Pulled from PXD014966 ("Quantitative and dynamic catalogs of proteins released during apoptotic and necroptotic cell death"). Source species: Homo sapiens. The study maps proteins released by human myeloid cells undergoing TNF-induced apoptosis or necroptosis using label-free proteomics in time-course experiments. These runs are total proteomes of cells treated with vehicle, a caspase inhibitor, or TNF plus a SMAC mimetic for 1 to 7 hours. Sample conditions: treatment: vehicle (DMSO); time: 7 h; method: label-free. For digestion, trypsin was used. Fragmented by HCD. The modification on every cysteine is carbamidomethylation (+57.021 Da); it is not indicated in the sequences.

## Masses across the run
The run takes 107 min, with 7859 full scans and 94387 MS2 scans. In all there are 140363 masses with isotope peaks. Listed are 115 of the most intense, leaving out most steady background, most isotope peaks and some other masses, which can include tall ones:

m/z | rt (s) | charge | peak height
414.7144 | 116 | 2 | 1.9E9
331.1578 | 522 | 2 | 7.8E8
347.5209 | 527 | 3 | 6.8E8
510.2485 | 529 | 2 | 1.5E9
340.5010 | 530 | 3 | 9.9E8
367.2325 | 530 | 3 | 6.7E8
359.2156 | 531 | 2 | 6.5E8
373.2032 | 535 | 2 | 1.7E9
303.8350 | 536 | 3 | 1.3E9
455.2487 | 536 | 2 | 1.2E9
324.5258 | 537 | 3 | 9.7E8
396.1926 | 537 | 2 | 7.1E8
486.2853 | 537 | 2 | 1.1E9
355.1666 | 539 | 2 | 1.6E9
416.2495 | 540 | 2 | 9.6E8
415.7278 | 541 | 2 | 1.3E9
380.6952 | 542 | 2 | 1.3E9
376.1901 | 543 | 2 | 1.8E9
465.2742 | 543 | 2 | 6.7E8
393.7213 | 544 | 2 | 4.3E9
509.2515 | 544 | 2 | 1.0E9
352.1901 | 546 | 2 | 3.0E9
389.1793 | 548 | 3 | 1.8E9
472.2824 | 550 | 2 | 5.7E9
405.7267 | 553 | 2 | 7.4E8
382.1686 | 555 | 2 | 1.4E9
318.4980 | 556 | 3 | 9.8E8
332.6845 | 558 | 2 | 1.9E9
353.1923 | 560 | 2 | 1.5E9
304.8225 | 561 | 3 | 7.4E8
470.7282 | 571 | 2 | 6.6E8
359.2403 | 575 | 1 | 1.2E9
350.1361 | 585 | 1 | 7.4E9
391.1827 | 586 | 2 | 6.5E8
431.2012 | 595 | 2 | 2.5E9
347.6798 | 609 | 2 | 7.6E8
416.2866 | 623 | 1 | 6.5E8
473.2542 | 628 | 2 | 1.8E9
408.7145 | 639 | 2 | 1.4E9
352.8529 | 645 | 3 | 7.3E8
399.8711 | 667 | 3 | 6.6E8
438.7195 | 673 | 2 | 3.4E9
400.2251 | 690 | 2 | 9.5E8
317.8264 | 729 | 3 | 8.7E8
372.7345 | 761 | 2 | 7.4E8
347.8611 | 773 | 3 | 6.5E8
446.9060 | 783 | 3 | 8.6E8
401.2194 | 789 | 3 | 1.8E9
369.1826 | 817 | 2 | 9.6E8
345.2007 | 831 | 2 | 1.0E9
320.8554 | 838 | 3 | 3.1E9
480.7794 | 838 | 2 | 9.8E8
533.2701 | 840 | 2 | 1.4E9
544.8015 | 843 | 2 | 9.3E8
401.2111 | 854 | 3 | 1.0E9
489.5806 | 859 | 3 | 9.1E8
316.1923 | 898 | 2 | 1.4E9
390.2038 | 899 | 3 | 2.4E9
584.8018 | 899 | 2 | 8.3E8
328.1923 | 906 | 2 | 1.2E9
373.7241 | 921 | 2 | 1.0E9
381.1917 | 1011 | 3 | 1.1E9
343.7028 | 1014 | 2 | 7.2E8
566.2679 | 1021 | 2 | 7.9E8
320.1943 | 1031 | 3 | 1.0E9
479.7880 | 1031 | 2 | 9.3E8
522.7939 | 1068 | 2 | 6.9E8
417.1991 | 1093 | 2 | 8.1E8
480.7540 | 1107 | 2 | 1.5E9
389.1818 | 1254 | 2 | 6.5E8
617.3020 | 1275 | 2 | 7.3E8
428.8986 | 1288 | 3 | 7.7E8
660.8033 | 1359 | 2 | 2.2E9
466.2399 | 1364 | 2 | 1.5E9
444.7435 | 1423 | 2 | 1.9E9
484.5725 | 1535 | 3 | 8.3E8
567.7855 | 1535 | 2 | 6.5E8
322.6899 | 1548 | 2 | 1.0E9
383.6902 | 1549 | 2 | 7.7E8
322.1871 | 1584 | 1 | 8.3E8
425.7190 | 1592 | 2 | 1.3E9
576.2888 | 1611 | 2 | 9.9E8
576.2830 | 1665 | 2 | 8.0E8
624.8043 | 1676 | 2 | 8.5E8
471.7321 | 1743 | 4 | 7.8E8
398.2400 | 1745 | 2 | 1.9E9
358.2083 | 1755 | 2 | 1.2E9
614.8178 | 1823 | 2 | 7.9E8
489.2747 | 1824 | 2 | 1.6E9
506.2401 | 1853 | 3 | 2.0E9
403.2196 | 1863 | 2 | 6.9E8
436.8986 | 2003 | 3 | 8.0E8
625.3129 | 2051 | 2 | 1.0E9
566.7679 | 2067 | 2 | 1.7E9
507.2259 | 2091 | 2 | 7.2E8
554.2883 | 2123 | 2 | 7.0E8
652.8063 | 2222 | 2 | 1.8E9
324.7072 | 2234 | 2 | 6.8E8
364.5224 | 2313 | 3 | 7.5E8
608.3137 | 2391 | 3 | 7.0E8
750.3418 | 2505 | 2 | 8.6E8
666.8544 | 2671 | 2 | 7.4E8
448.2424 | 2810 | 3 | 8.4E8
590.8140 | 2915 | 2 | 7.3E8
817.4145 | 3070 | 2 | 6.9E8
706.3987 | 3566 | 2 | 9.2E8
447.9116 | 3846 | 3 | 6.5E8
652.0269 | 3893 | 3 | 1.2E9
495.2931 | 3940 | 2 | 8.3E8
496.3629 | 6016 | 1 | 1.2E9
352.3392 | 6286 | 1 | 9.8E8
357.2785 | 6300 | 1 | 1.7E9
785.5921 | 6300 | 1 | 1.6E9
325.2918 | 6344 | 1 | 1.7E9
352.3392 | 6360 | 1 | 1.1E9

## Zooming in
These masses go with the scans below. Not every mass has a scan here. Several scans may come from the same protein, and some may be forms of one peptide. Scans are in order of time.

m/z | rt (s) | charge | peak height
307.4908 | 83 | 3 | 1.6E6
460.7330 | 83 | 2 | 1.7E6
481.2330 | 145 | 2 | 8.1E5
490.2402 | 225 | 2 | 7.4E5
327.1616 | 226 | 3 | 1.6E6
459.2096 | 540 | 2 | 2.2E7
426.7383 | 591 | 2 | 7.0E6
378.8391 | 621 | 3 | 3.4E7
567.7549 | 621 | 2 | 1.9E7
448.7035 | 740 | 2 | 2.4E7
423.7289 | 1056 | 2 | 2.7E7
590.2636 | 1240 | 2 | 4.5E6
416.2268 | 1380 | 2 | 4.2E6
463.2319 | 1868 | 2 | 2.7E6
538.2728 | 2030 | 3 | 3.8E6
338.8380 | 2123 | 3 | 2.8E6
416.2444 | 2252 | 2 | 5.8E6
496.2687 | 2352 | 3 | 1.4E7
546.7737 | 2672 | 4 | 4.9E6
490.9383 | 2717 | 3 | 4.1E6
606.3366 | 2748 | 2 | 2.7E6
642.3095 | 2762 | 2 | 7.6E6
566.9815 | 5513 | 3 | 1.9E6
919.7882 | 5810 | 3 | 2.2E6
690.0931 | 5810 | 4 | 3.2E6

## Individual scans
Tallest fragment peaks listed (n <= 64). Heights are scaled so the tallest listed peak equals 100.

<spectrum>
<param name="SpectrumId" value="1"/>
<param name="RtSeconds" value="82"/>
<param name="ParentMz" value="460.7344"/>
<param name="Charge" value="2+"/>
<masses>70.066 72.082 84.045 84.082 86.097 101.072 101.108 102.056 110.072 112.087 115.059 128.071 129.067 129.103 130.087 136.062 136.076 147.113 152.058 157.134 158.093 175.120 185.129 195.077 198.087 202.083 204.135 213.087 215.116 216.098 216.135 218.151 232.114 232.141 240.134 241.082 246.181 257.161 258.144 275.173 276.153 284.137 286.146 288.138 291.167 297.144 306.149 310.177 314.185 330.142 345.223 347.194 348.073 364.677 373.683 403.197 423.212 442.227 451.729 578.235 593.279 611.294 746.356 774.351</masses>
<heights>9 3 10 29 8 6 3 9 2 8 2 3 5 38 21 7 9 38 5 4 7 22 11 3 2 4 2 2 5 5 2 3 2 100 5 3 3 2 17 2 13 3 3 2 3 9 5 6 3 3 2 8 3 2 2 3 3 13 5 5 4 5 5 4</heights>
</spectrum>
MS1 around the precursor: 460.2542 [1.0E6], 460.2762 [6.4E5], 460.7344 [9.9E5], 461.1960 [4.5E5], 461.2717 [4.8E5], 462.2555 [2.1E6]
Hits:
1. REHTSYK (confidence 0.95)
Matched peaks:
  84.05 imm E-H2O
  84.08 imm K-NH3
  101.11 imm K
  102.06 imm E
  110.07 imm H
  112.09 imm R-NH3
  129.10 y1-H2O+
  130.09 y1-NH3+
  136.08 imm Y
  147.11 y1+
  286.15 b2+
  297.14 b5-H2O++
  306.15 b5++
  310.18 y2+
  373.68 y6-H2O++
  423.21 b3+
  451.73 precursor-H2O++
  593.28 b5-H2O+
  611.29 b5+
  746.36 y6-H2O+
  774.35 b6+

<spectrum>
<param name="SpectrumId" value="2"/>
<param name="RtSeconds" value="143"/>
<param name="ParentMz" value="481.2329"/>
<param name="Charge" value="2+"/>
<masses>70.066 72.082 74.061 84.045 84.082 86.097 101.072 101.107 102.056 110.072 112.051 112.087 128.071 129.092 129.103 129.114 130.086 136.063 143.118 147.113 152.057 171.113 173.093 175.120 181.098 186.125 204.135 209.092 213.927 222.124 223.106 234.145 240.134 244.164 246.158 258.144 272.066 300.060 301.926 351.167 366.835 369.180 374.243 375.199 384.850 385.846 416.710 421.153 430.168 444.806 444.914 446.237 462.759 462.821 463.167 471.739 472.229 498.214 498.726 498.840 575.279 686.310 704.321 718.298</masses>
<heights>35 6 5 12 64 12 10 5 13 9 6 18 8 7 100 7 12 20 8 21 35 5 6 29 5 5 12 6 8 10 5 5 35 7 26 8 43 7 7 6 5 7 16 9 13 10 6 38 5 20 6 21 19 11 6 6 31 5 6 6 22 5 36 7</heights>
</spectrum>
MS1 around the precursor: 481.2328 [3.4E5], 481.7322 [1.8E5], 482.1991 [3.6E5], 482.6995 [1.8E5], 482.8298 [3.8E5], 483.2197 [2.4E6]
Hits:
1. EKEEAEAR (confidence 0.99)
Matched peaks:
  84.05 imm E-H2O
  84.08 imm K-NH3
  101.11 imm K
  102.06 a1+
  112.09 imm R-NH3
  129.11 imm R
  175.12 y1+
  240.13 b2-H2O+
  246.16 y2+
  258.14 b2+
  369.18 b3-H2O+
  375.20 y3+
  416.71 y7++
  446.24 y4+
  472.23 precursor-H2O++
  498.21 b4-H2O+
  575.28 y5+
  686.31 y6-H2O+
  704.32 y6+

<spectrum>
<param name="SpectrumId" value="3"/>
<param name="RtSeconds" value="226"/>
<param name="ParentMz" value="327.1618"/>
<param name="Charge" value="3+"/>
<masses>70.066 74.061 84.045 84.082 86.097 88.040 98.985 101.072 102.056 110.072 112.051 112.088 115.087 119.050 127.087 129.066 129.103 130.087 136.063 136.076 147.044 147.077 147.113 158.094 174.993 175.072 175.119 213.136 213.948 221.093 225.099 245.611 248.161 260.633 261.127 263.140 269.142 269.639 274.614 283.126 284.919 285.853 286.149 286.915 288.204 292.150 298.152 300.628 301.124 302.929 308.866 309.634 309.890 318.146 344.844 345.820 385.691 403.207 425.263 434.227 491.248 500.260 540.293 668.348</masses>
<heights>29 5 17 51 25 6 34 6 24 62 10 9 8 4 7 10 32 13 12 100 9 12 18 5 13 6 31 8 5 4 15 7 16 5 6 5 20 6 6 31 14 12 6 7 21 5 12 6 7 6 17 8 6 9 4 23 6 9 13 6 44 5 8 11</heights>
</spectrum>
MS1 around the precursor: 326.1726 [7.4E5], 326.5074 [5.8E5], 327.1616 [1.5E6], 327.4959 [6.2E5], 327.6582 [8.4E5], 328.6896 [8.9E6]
Hits:
1. SSHQDHLR (confidence 0.99)
Matched peaks:
  84.05 imm Q-NH3
  86.10 imm L/I
  88.04 imm D
  101.07 imm Q
  110.07 imm H
  112.09 imm R-NH3
  147.08 a2+
  158.09 y1-NH3+
  175.07 b2+
  175.12 y1+
  213.14 y3++
  269.14 y6+++
  288.20 y2+
  298.15 y7+++
  403.21 y6++
  425.26 y3+
  540.29 y4+
  668.35 y5+

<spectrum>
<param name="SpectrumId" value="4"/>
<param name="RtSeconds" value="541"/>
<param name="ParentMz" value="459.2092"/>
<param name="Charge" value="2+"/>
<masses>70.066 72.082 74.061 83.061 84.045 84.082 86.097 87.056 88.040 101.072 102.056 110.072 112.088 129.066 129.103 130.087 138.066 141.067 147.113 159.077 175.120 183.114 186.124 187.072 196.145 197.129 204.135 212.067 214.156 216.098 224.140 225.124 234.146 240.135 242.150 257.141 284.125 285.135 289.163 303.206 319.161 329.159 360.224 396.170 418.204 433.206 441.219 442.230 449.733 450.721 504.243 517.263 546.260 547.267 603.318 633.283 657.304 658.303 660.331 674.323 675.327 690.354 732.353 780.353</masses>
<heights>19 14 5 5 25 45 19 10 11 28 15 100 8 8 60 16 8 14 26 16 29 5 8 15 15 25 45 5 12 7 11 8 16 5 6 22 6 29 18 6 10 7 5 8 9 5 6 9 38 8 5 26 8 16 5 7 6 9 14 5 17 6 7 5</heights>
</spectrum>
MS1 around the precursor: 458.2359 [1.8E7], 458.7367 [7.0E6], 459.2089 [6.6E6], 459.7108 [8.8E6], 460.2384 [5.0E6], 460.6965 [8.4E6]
Hits:
1. HFEANN[Deamidated]GK (confidence 0.99)
Matched peaks:
  84.05 imm E-H2O
  84.08 imm K-NH3
  87.06 imm N
  102.06 imm E
  110.07 imm H
  129.10 y1-H2O+
  130.09 y1-NH3+
  147.11 y1+
  186.12 y2-H2O+
  204.14 y2+
  257.14 a2+
  285.14 b2+
  319.16 y3+
  396.17 b3-H2O+
  433.21 y4+
  504.24 y5+
  633.28 y6+
  780.35 y7+

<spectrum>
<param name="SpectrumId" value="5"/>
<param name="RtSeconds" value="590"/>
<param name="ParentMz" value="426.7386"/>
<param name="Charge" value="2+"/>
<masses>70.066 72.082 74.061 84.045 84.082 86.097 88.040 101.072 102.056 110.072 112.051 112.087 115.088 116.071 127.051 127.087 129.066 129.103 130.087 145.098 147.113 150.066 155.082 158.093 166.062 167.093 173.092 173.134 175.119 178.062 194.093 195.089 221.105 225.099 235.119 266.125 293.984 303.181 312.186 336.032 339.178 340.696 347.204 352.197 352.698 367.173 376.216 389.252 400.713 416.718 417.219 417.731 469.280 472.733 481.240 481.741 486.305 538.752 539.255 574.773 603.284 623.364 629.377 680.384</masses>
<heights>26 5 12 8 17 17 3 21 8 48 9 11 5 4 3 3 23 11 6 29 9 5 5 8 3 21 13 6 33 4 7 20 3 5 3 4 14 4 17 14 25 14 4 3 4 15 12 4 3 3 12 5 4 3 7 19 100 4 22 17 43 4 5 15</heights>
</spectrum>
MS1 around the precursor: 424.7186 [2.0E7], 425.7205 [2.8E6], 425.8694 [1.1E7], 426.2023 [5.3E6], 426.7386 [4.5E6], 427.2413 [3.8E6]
Hits:
1. TAGHPLTR (confidence 0.99)
Matched peaks:
  70.07 imm P
  74.06 a1+
  86.10 imm L/I
  101.07 internal AG-CO
  110.07 imm H
  112.09 imm R-NH3
  129.07 internal AG
  145.10 a2+
  155.08 b2-H2O+
  158.09 y1-NH3+
  167.09 internal GH-CO
  173.09 b2+
  175.12 y1+
  195.09 internal GH
  235.12 internal HP
  266.13 internal AGH
  303.18 y5-H2O++
  312.19 y5++
  339.18 a4+
  340.70 y6++
  367.17 b4+
  376.22 y7++
  389.25 y3+
  417.73 precursor-H2O++
  469.28 y4-NH3+
  486.31 y4+
  623.36 y5+
  680.38 y6+

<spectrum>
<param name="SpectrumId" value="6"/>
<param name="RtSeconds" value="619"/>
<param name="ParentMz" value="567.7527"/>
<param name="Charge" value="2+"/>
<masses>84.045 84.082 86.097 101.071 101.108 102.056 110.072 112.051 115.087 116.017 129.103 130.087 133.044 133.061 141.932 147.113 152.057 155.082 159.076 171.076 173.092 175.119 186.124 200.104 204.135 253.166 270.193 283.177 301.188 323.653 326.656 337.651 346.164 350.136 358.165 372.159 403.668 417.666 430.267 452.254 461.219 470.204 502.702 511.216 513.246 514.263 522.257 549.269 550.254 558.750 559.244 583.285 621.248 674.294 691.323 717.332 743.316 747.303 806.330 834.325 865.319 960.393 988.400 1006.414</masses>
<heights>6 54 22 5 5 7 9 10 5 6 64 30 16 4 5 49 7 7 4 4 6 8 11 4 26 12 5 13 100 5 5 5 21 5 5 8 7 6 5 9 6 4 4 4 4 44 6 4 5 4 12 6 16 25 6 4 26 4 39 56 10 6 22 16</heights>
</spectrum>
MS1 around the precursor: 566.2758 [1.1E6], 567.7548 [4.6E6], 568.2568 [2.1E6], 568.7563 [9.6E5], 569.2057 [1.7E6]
Hits:
1. IREDCCPGK (confidence 0.99)
Matched peaks:
  84.05 imm E-H2O
  84.08 imm K-NH3
  86.10 imm L/I
  101.11 imm K
  102.06 imm E
  129.10 y1-H2O+
  130.09 y1-NH3+
  133.04 imm C(cam)
  147.11 y1+
  155.08 internal PG
  186.12 y2-H2O+
  204.14 y2+
  253.17 b2-NH3+
  270.19 b2+
  283.18 y3-H2O+
  301.19 y3+
  337.65 b5++
  417.67 b6++
  461.22 y4+
  502.70 y8-NH3++
  511.22 y8++
  514.26 b4+
  558.75 precursor-H2O++
  559.24 precursor-NH3++
  621.25 y5+
  674.29 b5+
  806.33 a6+
  834.33 b6+
  865.32 y7+
  988.40 b8+

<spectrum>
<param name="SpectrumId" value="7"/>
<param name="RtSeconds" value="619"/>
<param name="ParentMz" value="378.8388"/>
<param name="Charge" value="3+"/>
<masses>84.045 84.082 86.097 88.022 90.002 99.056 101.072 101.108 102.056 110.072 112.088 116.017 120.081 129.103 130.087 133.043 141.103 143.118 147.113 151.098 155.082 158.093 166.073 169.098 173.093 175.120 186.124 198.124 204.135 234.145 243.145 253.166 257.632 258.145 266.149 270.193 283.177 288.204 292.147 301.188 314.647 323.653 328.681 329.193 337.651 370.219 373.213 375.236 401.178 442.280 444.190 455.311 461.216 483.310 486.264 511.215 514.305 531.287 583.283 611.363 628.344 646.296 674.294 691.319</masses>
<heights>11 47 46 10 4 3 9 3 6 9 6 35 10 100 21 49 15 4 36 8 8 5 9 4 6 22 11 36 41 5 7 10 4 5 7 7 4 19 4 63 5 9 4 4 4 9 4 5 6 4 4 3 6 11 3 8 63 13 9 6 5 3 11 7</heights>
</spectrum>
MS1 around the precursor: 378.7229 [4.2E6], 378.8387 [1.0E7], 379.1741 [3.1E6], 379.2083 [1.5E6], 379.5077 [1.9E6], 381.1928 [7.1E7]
Same neutral mass as scan 6, at another charge and at about the same time. Recurring here: scan 6's b2+, b5+, b5++, y1+, y2+, y3+, y4+ and y8++.
Hits:
1. IREDCCPGK (confidence 0.99)
Matched peaks:
  84.05 imm E-H2O
  84.08 imm K-NH3
  86.10 imm L/I
  101.11 imm K
  102.06 imm E
  112.09 imm R-NH3
  129.10 y1-H2O+
  130.09 y1-NH3+
  133.04 imm C(cam)
  147.11 y1+
  151.10 y3++
  186.12 y2-H2O+
  204.14 y2+
  253.17 b2-NH3+
  257.63 b4++
  270.19 b2+
  283.18 y3-H2O+
  301.19 y3+
  337.65 b5++
  401.18 internal RED
  444.19 y4-NH3+
  461.22 y4+
  511.22 y8++
  646.30 a5+
  674.29 b5+

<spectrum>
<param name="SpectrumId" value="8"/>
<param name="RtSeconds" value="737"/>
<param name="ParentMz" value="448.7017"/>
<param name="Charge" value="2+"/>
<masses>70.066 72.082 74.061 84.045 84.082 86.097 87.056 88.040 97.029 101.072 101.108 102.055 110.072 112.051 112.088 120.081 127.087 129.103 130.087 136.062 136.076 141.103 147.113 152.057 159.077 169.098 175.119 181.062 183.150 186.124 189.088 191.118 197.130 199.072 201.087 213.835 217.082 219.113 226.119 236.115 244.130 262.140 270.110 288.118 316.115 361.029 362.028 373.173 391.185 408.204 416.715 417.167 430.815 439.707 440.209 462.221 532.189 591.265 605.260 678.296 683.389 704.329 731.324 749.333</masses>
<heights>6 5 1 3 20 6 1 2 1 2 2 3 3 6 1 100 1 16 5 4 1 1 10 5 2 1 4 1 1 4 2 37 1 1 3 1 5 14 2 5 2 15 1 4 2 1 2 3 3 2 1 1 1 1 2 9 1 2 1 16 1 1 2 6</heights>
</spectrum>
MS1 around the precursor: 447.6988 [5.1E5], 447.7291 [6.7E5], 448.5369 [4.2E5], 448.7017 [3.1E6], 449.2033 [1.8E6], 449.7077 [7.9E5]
Hits:
1. FASEAEDK (confidence 0.99)
Matched peaks:
  84.05 imm E-H2O
  84.08 imm K-NH3
  88.04 imm D
  101.11 imm K
  102.06 imm E
  120.08 imm F
  129.10 y1-H2O+
  130.09 y1-NH3+
  147.11 y1+
  159.08 internal AS
  189.09 internal SE-CO
  191.12 a2+
  199.07 internal SE-H2O
  201.09 internal EA
  217.08 internal SE
  219.11 b2+
  244.13 y2-H2O+
  262.14 y2+
  270.11 internal ASE-H2O
  288.12 internal ASE
  316.12 internal AED
  373.17 y3-H2O+
  391.19 y3+
  462.22 y4+
  591.27 y5+
  678.30 y6+
  731.32 y7-H2O+
  749.33 y7+

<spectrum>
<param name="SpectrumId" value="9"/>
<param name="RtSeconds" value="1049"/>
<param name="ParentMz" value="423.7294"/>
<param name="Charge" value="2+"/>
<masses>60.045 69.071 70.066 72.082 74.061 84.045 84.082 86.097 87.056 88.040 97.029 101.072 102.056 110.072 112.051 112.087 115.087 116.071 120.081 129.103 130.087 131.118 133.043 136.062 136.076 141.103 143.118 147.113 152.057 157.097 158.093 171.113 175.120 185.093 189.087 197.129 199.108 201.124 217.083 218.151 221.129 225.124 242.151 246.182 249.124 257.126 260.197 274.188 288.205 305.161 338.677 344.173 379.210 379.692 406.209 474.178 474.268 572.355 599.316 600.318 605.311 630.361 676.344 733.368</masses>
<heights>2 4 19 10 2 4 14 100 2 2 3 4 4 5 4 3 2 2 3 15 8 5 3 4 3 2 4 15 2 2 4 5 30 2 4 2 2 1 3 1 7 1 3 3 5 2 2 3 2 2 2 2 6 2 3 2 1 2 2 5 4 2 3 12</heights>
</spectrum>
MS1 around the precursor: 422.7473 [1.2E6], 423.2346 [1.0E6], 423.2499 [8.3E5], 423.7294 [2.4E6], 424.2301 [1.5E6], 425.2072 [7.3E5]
Hits:
1. IGCQQLK (confidence 0.65)
2. LQMGQAAK (confidence 0.10)
Matched peaks (first sequence):
  84.05 imm Q-NH3
  84.08 imm K-NH3
  86.10 imm L/I
  101.07 imm Q
  129.10 y1-H2O+
  130.09 y1-NH3+
  133.04 imm C(cam)
  143.12 a2+
  147.11 y1+
  171.11 b2+
  260.20 y2+
  338.68 y5++
  474.18 internal GCQQ
  676.34 y5+
  733.37 y6+

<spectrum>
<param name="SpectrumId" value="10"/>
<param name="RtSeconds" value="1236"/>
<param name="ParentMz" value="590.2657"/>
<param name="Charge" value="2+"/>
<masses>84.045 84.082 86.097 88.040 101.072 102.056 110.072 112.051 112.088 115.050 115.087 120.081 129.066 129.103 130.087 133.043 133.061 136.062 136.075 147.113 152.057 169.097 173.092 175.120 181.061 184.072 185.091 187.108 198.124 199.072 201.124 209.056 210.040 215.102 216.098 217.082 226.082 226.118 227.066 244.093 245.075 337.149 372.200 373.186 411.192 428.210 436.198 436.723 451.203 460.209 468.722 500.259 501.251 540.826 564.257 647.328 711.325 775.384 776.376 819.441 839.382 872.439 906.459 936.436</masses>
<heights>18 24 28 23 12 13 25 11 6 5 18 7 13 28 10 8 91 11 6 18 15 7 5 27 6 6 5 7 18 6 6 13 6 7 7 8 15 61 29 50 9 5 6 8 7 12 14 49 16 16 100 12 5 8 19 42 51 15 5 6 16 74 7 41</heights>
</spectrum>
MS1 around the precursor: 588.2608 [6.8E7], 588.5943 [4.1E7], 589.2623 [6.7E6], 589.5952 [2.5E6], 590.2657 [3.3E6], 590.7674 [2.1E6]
Hits:
1. DQPQFQNM[Oxidation]R (confidence 0.99)
Matched peaks:
  84.05 imm Q-NH3
  88.04 a1+
  101.07 imm Q
  112.09 imm R-NH3
  120.08 imm F
  175.12 y1+
  216.10 a2+
  226.08 b2-H2O+
  227.07 b2-NH3+
  244.09 b2+
  372.20 y3-CH4SO+
  373.19 internal PQF
  436.20 y3+
  436.72 y7-CH4SO++
  460.21 y7-NH3++
  468.72 y7++
  500.26 y4-CH4SO+
  564.26 y4+
  647.33 y5-CH4SO+
  711.33 y5+
  775.38 y6-CH4SO+
  839.38 y6+
  872.44 y7-CH4SO+
  936.44 y7+

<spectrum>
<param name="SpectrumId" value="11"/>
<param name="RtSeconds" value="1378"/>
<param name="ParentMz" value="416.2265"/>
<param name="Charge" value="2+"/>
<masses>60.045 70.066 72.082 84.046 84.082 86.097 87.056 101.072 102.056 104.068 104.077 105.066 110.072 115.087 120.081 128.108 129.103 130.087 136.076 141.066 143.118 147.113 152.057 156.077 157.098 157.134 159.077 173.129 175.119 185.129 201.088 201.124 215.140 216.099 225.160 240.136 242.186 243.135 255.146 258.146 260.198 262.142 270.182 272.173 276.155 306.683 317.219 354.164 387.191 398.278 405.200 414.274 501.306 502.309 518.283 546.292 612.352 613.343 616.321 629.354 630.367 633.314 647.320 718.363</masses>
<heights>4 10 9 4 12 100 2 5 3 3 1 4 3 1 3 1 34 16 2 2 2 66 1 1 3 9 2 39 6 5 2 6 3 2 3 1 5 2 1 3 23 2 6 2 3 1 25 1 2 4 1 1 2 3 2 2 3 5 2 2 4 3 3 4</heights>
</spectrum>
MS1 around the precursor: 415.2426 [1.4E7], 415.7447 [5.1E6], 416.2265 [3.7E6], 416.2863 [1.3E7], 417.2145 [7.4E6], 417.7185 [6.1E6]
Hits:
1. LAELEEK (confidence 0.80)
2. LEALEEK (confidence 0.15)
Matched peaks (first sequence):
  84.05 imm E-H2O
  84.08 imm K-NH3
  86.10 imm L/I
  102.06 imm E
  129.10 y1-H2O+
  130.09 y1-NH3+
  147.11 y1+
  157.13 a2+
  185.13 b2+
  201.09 internal AE
  215.14 internal EL-CO
  243.14 internal EL
  258.15 y2-H2O+
  276.16 y2+
  387.19 y3-H2O+
  405.20 y3+
  518.28 y4+
  647.32 y5+
  718.36 y6+

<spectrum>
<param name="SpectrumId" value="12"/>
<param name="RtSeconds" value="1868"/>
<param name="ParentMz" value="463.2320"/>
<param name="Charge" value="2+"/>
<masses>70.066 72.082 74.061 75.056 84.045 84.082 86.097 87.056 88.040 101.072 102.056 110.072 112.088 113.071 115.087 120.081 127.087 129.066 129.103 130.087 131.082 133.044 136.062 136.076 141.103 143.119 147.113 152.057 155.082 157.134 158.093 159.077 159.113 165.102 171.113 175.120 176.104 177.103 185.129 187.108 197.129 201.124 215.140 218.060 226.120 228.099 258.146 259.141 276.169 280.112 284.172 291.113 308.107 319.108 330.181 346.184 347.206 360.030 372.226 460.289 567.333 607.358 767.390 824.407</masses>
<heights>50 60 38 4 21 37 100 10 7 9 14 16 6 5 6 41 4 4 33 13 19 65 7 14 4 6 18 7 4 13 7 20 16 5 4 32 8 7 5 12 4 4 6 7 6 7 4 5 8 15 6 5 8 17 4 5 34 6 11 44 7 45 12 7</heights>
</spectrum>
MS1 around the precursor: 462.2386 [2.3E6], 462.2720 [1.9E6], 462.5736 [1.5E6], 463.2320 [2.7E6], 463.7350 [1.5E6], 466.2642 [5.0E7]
Hits:
1. TGCFIATR (confidence 0.99)
Matched peaks:
  74.06 a1+
  86.10 imm L/I
  112.09 imm R-NH3
  120.08 imm F
  131.08 a2+
  133.04 imm C(cam)
  157.13 internal IA-CO
  158.09 y1-NH3+
  159.08 b2+
  175.12 y1+
  185.13 internal IA
  218.06 internal GC
  259.14 y2-NH3+
  276.17 y2+
  280.11 internal CF-CO
  291.11 a3+
  308.11 internal CF
  319.11 b3+
  330.18 y3-NH3+
  347.21 y3+
  460.29 y4+
  607.36 y5+
  767.39 y6+
  824.41 y7+

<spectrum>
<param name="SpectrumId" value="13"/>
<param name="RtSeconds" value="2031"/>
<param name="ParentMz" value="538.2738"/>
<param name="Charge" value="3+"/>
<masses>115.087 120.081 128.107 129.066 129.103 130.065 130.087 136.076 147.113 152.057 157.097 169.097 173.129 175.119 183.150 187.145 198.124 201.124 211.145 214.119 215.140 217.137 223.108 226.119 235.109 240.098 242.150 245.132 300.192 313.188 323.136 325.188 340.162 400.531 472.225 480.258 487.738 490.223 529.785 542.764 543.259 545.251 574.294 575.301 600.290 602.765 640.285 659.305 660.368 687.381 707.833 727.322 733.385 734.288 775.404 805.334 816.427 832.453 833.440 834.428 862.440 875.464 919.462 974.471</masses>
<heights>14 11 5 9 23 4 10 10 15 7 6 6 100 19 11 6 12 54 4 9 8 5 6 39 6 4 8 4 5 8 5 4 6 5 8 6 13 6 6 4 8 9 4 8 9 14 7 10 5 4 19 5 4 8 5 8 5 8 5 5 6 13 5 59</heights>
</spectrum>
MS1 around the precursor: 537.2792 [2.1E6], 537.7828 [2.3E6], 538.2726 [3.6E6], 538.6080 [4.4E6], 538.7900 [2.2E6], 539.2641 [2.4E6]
Hits:
1. SLVNPQPSNGHFSTK (confidence 0.75)
Matched peaks:
  120.08 imm F
  129.10 y1-H2O+
  130.09 y1-NH3+
  147.11 y1+
  173.13 a2+
  198.12 internal PQ-CO
  201.12 b2+
  214.12 internal VN
  226.12 internal PQ
  235.11 internal FS
  300.19 b3+
  340.16 internal NPQ
  487.74 y9++
  542.76 y10-H2O++
  543.26 y10-NH3++
  600.29 y11++
  640.29 internal PSNGHF
  919.46 b9-H2O+
  974.47 y9+

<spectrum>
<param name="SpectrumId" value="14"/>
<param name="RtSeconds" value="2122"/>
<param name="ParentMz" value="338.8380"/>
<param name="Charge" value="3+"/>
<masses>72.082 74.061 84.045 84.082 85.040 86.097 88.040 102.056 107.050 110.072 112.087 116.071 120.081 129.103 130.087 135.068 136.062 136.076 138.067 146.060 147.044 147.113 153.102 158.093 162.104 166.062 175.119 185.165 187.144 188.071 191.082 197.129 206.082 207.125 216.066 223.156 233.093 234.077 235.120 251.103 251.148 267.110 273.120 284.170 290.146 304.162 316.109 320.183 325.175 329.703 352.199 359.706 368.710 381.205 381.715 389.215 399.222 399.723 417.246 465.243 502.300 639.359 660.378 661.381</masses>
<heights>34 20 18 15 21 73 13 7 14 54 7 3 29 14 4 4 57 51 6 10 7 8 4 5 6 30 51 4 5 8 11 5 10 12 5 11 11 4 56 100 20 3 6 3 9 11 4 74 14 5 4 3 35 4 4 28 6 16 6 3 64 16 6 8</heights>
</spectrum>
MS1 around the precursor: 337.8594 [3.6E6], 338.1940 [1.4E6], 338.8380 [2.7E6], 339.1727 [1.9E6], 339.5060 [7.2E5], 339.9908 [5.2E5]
Hits:
1. DYPHLVDR (confidence 0.99)
Matched peaks:
  72.08 imm V
  86.10 imm L/I
  88.04 a1+
  110.07 imm H
  112.09 imm R-NH3
  136.08 imm Y
  158.09 y1-NH3+
  175.12 y1+
  207.13 internal PH-CO
  223.16 internal HL-CO
  235.12 internal PH
  251.10 a2+
  251.15 internal HL
  273.12 y2-NH3+
  290.15 y2+
  320.18 y5++
  359.71 y6-H2O++
  368.71 y6++
  389.22 y3+
  465.24 internal HLVD
  502.30 y4+
  639.36 y5+

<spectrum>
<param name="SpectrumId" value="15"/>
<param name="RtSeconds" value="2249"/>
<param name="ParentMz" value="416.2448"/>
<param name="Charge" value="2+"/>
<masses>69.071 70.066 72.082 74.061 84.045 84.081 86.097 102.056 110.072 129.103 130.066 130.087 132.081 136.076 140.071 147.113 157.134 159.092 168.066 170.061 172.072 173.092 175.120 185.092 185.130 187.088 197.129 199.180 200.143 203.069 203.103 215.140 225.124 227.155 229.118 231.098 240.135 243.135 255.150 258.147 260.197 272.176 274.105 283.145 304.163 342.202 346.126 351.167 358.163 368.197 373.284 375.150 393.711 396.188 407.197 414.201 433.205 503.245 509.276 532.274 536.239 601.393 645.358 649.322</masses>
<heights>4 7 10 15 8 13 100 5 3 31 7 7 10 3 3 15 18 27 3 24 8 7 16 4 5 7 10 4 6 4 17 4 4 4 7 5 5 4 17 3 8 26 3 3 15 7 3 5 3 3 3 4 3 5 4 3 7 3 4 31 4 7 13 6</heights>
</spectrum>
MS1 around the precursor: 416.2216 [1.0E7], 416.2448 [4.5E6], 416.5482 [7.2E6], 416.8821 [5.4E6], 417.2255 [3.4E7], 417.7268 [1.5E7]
Hits:
1. TEDIIIK (confidence 0.90)
2. TEDILLK (confidence 0.05)
Matched peaks (first sequence):
  74.06 a1+
  84.05 imm E-H2O
  84.08 imm K-NH3
  86.10 imm L/I
  102.06 imm E
  129.10 y1-H2O+
  130.09 y1-NH3+
  147.11 y1+
  203.10 a2+
  231.10 b2+
  260.20 y2+
  342.20 internal DII
  346.13 b3+
  358.16 internal EDI
  373.28 y3+
  601.39 y5+

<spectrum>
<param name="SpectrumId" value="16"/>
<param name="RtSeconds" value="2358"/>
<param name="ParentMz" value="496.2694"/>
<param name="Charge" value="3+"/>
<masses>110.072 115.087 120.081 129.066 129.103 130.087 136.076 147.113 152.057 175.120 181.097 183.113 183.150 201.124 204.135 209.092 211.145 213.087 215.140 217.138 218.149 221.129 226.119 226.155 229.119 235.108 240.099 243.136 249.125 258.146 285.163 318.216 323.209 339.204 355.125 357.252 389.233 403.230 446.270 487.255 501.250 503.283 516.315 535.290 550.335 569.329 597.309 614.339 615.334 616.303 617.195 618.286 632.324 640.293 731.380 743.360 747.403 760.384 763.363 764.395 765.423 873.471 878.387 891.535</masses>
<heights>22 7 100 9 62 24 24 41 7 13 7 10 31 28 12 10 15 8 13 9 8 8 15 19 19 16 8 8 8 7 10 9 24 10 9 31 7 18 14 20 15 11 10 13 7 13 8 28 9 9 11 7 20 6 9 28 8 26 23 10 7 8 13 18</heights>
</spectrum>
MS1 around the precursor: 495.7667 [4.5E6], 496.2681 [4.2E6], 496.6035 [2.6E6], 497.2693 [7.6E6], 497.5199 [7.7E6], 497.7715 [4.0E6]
Hits:
1. M[Oxidation]KPQLLQENLEK (confidence 0.99)
Matched peaks:
  129.10 y1-H2O+
  130.09 y1-NH3+
  147.11 y1+
  243.14 y4-H2O++
  258.15 y2-H2O+
  339.20 internal PQL
  501.25 b4+
  503.28 y4+
  550.34 b5-CH4SO+
  597.31 b5-NH3+
  614.34 b5+
  632.32 y5+
  743.36 y6-NH3+
  760.38 y6+
  873.47 y7+

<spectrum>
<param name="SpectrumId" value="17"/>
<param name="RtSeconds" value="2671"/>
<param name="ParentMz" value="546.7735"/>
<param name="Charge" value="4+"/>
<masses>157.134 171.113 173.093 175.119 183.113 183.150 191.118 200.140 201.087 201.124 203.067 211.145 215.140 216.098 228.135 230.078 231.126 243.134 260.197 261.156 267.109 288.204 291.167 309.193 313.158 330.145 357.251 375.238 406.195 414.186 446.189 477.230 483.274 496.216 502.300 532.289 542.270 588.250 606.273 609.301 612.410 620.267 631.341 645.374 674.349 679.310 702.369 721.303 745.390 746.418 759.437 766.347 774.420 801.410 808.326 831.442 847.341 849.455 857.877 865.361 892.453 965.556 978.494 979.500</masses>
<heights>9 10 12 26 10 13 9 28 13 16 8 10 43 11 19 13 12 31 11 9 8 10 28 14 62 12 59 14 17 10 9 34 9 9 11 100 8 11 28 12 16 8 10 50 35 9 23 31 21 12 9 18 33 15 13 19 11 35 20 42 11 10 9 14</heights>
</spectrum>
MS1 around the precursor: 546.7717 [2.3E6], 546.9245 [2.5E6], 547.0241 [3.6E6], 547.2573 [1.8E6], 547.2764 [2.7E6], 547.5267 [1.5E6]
Hits:
1. KHEFM[Oxidation]SDTNLSEHAAIPLK (confidence 0.90)
Matched peaks:
  260.20 y2+
  357.25 y3+
  375.24 y7++
  446.19 b7++
  483.27 y9++
  542.27 b4+
  612.41 y6+
  857.88 b15++
  965.56 y9+
Another precursor seems to contribute: LRFDIEGSDEADGSK, charge 3, m/z 546.92; its peaks: y3+ 291.17, y4+ 406.20, y5+ 477.23, b4+ 532.29, y6+ 606.27, b5+ 645.37, y7+ 721.30, b6+ 774.42, b7+ 831.44, y9+ 865.36

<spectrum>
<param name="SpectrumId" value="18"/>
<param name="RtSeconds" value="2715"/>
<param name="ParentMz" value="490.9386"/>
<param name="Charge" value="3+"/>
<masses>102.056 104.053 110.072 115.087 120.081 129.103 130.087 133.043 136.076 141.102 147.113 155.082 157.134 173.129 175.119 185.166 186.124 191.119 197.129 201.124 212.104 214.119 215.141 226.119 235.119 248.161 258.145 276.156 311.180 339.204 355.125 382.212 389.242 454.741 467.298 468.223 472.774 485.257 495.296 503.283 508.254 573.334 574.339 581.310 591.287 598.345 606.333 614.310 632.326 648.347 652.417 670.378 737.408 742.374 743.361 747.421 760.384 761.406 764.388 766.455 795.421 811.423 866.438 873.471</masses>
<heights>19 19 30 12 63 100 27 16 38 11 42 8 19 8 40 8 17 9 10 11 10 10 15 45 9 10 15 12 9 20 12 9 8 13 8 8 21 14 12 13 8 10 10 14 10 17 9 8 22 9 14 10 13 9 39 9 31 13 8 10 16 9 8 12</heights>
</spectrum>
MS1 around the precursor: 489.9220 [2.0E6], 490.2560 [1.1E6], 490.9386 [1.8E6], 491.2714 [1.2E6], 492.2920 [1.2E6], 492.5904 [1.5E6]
Relative to scan 16, this peptide measures about 15.99 Da lighter. Recurring here: that scan's y1+, y4+, y5+, y6+ and y7+. Moved by the same mass: that scan's b4+ to 485.26, b5+ to 598.35.
Hits:
1. MKPQLLQENLEK (confidence 0.99)
Matched peaks:
  102.06 imm E
  104.05 imm M
  129.10 y1-H2O+
  130.09 y1-NH3+
  147.11 y1+
  258.15 y2-H2O+
  276.16 y2+
  339.20 internal PQL
  389.24 y3+
  467.30 internal KPQL
  468.22 b4-NH3+
  485.26 b4+
  503.28 y4+
  581.31 b5-NH3+
  598.35 b5+
  606.33 y10++
  614.31 y5-H2O+
  632.33 y5+
  670.38 y11++
  742.37 y6-H2O+
  743.36 y6-NH3+
  760.38 y6+
  873.47 y7+

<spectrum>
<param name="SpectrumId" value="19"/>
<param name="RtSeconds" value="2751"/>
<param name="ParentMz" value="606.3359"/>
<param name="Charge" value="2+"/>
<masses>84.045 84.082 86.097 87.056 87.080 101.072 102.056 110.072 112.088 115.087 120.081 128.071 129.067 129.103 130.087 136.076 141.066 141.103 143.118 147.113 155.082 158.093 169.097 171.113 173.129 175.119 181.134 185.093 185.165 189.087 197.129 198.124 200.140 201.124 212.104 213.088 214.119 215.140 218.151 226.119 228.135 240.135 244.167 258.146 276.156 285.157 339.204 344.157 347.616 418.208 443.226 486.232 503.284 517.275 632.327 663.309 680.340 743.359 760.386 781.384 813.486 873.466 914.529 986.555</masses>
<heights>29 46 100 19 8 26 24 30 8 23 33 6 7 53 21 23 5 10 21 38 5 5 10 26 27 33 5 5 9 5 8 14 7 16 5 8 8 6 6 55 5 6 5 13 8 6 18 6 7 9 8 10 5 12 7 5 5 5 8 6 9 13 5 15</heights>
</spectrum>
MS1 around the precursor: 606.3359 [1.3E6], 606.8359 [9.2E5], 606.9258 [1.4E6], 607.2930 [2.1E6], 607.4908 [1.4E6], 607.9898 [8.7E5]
Against scan 18, the neutral mass is about 259.14 Da lighter. Shared peaks include scan 18's y1+, y2+, y4+, y5+, y6+ and y7+. Moved by the same mass: that scan's b4+ to 226.12 (b2+ here), b5+ to 339.20 (b3+ here).
Hits:
1. PQLLQENLEK (confidence 0.99)
Matched peaks:
  84.05 imm E-H2O
  84.08 imm K-NH3
  86.10 imm L/I
  87.06 imm N
  101.07 imm Q
  102.06 imm E
  129.10 y1-H2O+
  130.09 y1-NH3+
  147.11 y1+
  198.12 a2+
  226.12 b2+
  258.15 y2-H2O+
  276.16 y2+
  339.20 b3+
  503.28 y4+
  632.33 y5+
  743.36 y6-NH3+
  760.39 y6+
  873.47 y7+
  986.56 y8+

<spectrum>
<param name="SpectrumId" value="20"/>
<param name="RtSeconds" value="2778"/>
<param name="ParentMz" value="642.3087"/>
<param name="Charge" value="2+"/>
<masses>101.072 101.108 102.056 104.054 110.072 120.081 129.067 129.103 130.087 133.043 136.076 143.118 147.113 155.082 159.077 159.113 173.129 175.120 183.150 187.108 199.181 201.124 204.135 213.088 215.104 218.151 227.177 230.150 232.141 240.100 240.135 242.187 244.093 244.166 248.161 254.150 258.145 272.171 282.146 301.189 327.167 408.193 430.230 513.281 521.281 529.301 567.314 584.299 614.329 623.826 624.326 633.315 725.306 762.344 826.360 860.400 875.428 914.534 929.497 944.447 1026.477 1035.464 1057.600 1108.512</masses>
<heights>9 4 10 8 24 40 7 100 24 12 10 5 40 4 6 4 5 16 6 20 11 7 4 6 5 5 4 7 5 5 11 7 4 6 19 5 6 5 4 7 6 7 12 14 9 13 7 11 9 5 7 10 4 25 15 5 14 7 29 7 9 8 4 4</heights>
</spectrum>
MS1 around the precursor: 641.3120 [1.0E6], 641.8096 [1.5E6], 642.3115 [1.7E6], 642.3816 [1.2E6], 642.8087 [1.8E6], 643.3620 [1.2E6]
Hits:
1. ASVSITFDNSDK (confidence 0.90)
Matched peaks:
  101.11 imm K
  120.08 imm F
  129.10 y1-H2O+
  130.09 y1-NH3+
  147.11 y1+
  159.08 b2+
  230.15 a3+
  240.14 b3-H2O+
  258.15 b3+
  327.17 b4-H2O+
  725.31 y6+
  826.36 y7+
  1026.48 y9+
  1108.51 y10-NH3+

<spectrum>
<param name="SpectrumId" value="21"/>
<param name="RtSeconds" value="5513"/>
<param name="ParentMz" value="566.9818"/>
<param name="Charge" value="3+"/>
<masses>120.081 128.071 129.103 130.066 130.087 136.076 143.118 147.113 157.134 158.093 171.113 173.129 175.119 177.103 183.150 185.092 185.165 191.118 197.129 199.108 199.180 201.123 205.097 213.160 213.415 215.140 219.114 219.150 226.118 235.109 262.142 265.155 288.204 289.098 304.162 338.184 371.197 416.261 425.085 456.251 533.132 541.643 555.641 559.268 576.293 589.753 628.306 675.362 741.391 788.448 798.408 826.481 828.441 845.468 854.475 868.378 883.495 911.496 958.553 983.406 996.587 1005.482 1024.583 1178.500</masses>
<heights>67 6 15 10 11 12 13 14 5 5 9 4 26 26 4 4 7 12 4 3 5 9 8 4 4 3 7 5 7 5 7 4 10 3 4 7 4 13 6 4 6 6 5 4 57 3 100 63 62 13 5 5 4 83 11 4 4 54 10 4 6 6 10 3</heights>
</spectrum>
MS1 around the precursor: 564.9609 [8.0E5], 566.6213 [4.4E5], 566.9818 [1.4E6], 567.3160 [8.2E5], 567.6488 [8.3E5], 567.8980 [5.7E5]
Hits:
1. ARGEVDILGIVCQLR (confidence 0.99)
Matched peaks:
  143.12 internal LG-CO
  158.09 y1-NH3+
  171.11 internal LG
  175.12 y1+
  185.17 internal IV-CO
  213.16 internal IV
  288.20 y2+
  289.10 internal CQ
  338.18 y5++
  371.20 b7++
  416.26 y3+
  456.25 b9++
  559.27 y4-NH3+
  576.29 y4+
  628.31 b6+
  675.36 y5+
  741.39 b7+
  788.45 y6+
  826.48 a8+
  828.44 y7-NH3+
  845.47 y7+
  854.48 b8+
  883.50 a9+
  911.50 b9+
  958.55 y8+
  996.59 a10+
  1024.58 b10+

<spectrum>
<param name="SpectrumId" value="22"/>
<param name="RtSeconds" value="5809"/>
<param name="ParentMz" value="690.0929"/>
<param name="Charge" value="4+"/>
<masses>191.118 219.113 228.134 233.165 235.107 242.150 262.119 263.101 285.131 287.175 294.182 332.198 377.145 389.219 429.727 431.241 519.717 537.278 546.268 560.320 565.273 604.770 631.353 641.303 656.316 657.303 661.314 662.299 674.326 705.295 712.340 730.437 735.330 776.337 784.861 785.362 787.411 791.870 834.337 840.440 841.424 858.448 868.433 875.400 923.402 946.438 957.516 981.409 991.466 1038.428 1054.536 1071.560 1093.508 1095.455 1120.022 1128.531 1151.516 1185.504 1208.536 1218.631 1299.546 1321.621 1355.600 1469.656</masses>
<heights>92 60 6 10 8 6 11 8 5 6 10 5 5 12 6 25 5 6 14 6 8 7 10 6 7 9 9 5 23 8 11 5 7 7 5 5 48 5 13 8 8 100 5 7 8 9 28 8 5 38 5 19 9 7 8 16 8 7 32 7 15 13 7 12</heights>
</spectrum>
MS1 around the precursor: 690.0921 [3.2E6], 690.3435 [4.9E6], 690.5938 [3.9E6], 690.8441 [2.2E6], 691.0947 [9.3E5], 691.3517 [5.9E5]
Hits:
1. AFIGIGFGDRGDAFDFNVALQDHFK (confidence 0.99)
Matched peaks:
  191.12 a2+
  219.11 b2+
  228.13 internal GIG
  235.11 internal FD-CO
  242.15 internal LQ
  262.12 internal FN
  263.10 internal FD
  294.18 y2+
  332.20 b3+
  377.15 internal DFN
  389.22 b4+
  429.73 y7++
  431.24 y3+
  537.28 b11-H2O++
  546.27 y4+
  656.32 y5-H2O+
  657.30 y5-NH3+
  674.33 y5+
  787.41 y6+
  840.44 y7-H2O+
  841.42 y7-NH3+
  858.45 y7+
  957.52 y8+
  1054.54 y9-NH3+
  1071.56 y9+
  1120.02 y20-NH3++
  1128.53 y20++
  1218.63 y10+

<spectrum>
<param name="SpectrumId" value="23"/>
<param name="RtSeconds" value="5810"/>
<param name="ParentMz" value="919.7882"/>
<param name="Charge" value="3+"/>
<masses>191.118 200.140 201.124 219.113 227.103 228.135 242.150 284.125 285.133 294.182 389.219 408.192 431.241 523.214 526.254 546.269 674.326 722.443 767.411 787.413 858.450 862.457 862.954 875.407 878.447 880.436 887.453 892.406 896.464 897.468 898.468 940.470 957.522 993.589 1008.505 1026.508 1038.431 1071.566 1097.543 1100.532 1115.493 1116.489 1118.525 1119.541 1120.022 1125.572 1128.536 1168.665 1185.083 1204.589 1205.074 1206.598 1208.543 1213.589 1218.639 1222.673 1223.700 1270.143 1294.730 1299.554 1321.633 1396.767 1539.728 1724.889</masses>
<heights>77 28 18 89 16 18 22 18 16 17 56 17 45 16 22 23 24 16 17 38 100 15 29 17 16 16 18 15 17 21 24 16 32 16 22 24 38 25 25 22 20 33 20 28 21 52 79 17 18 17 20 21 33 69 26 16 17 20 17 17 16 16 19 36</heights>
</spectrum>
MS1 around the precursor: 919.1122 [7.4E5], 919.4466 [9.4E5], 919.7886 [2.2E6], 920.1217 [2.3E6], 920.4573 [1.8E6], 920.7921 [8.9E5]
Same neutral mass as scan 22, in a different charge state and at about the same time. Recurring here: that scan's y4+, y5+, y6+, y7+, y8+, y9+, y10+ and y20++.
Hits:
1. AFIGIGFGDRGDAFDFNVALQDHFK (confidence 0.99)
Matched peaks:
  191.12 a2+
  219.11 b2+
  228.14 internal GIG
  242.15 internal LQ
  294.18 y2+
  389.22 b4+
  431.24 y3+
  546.27 y4+
  674.33 y5+
  787.41 y6+
  858.45 y7+
  878.45 b9+
  892.41 b17-NH3++
  940.47 y16++
  957.52 y8+
  1026.51 y18++
  1071.57 y9+
  1097.54 b21-H2O++
  1119.54 y20-H2O++
  1120.02 y20-NH3++
  1128.54 y20++
  1185.08 y21++
  1204.59 y22-H2O++
  1205.07 y22-NH3++
  1206.60 b12+
  1213.59 y22++
  1218.64 y10+
  1270.14 y23++
  1539.73 b15+

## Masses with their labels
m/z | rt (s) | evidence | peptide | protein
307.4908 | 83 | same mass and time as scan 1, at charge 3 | REHTSYK | SMC2
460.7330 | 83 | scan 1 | REHTSYK | SMC2
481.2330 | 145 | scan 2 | EKEEAEAR | DNAJC2
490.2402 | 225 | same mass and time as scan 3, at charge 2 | SSHQDHLR | PATL1
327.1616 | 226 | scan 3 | SSHQDHLR | PATL1
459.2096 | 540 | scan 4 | HFEANN[Deamidated]GK | LARS1
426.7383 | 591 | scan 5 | TAGHPLTR | PTPN7
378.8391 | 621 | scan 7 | IREDCCPGK | LARS1
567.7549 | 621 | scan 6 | IREDCCPGK | LARS1
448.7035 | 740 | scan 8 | FASEAEDK | LARS1
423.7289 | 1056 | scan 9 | IGCQQLK (uncertain) | PTPN7 (or a close relative), if the peptide is right
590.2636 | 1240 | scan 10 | DQPQFQNM[Oxidation]R | RAD23A
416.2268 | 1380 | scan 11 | LAELEEK (uncertain) | PATL1 (or a close relative), if the peptide is right
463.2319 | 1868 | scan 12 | TGCFIATR | PTPN7
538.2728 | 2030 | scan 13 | SLVNPQPSNGHFSTK (uncertain) | LARS1, if the peptide is right
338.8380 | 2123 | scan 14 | DYPHLVDR | DOCK2
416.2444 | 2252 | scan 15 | TEDIIIK | LARS1 (or a close relative)
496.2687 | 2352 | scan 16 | M[Oxidation]KPQLLQENLEK | DOCK2
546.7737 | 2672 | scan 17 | KHEFM[Oxidation]SDTNLSEHAAIPLK | DOCK2
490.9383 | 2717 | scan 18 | MKPQLLQENLEK | DOCK2
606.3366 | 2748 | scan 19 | PQLLQENLEK | DOCK2
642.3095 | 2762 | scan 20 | ASVSITFDNSDK | SMC2
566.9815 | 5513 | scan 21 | ARGEVDILGIVCQLR | PTPN7
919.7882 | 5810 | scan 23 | AFIGIGFGDRGDAFDFNVALQDHFK | NECAP2
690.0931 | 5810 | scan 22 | AFIGIGFGDRGDAFDFNVALQDHFK | NECAP2

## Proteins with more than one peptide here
- Scans 1 and 20: 2 peptides of Structural maintenance of chromosomes protein 2 (SMC2, O95347). These scans cover residues 77-88 and 831-837 of its 1197 residues.
- Scans 4, 6, 7, 8 and 15: 4 peptides of Leucine--tRNA ligase, cytoplasmic (LARS1, Q9P2J5). These scans cover residues 131-137, 958-965 and 1040-1056 of its 1176 residues. 1 of the peptides could also come from a close relative. Scan 13 may belong here too.
- Scans 5, 12 and 21: 3 peptides of Tyrosine-protein phosphatase non-receptor type 7 (PTPN7, P35236). These scans cover residues 77-84, 298-305 and 313-327 of its 360 residues. Scan 9 may belong here too.
- Scans 14, 16, 17, 18 and 19: 4 peptides of Dedicator of cytokinesis protein 2 (DOCK2, Q92608). These scans cover residues 396-403, 625-636 and 1726-1744 of its 1830 residues.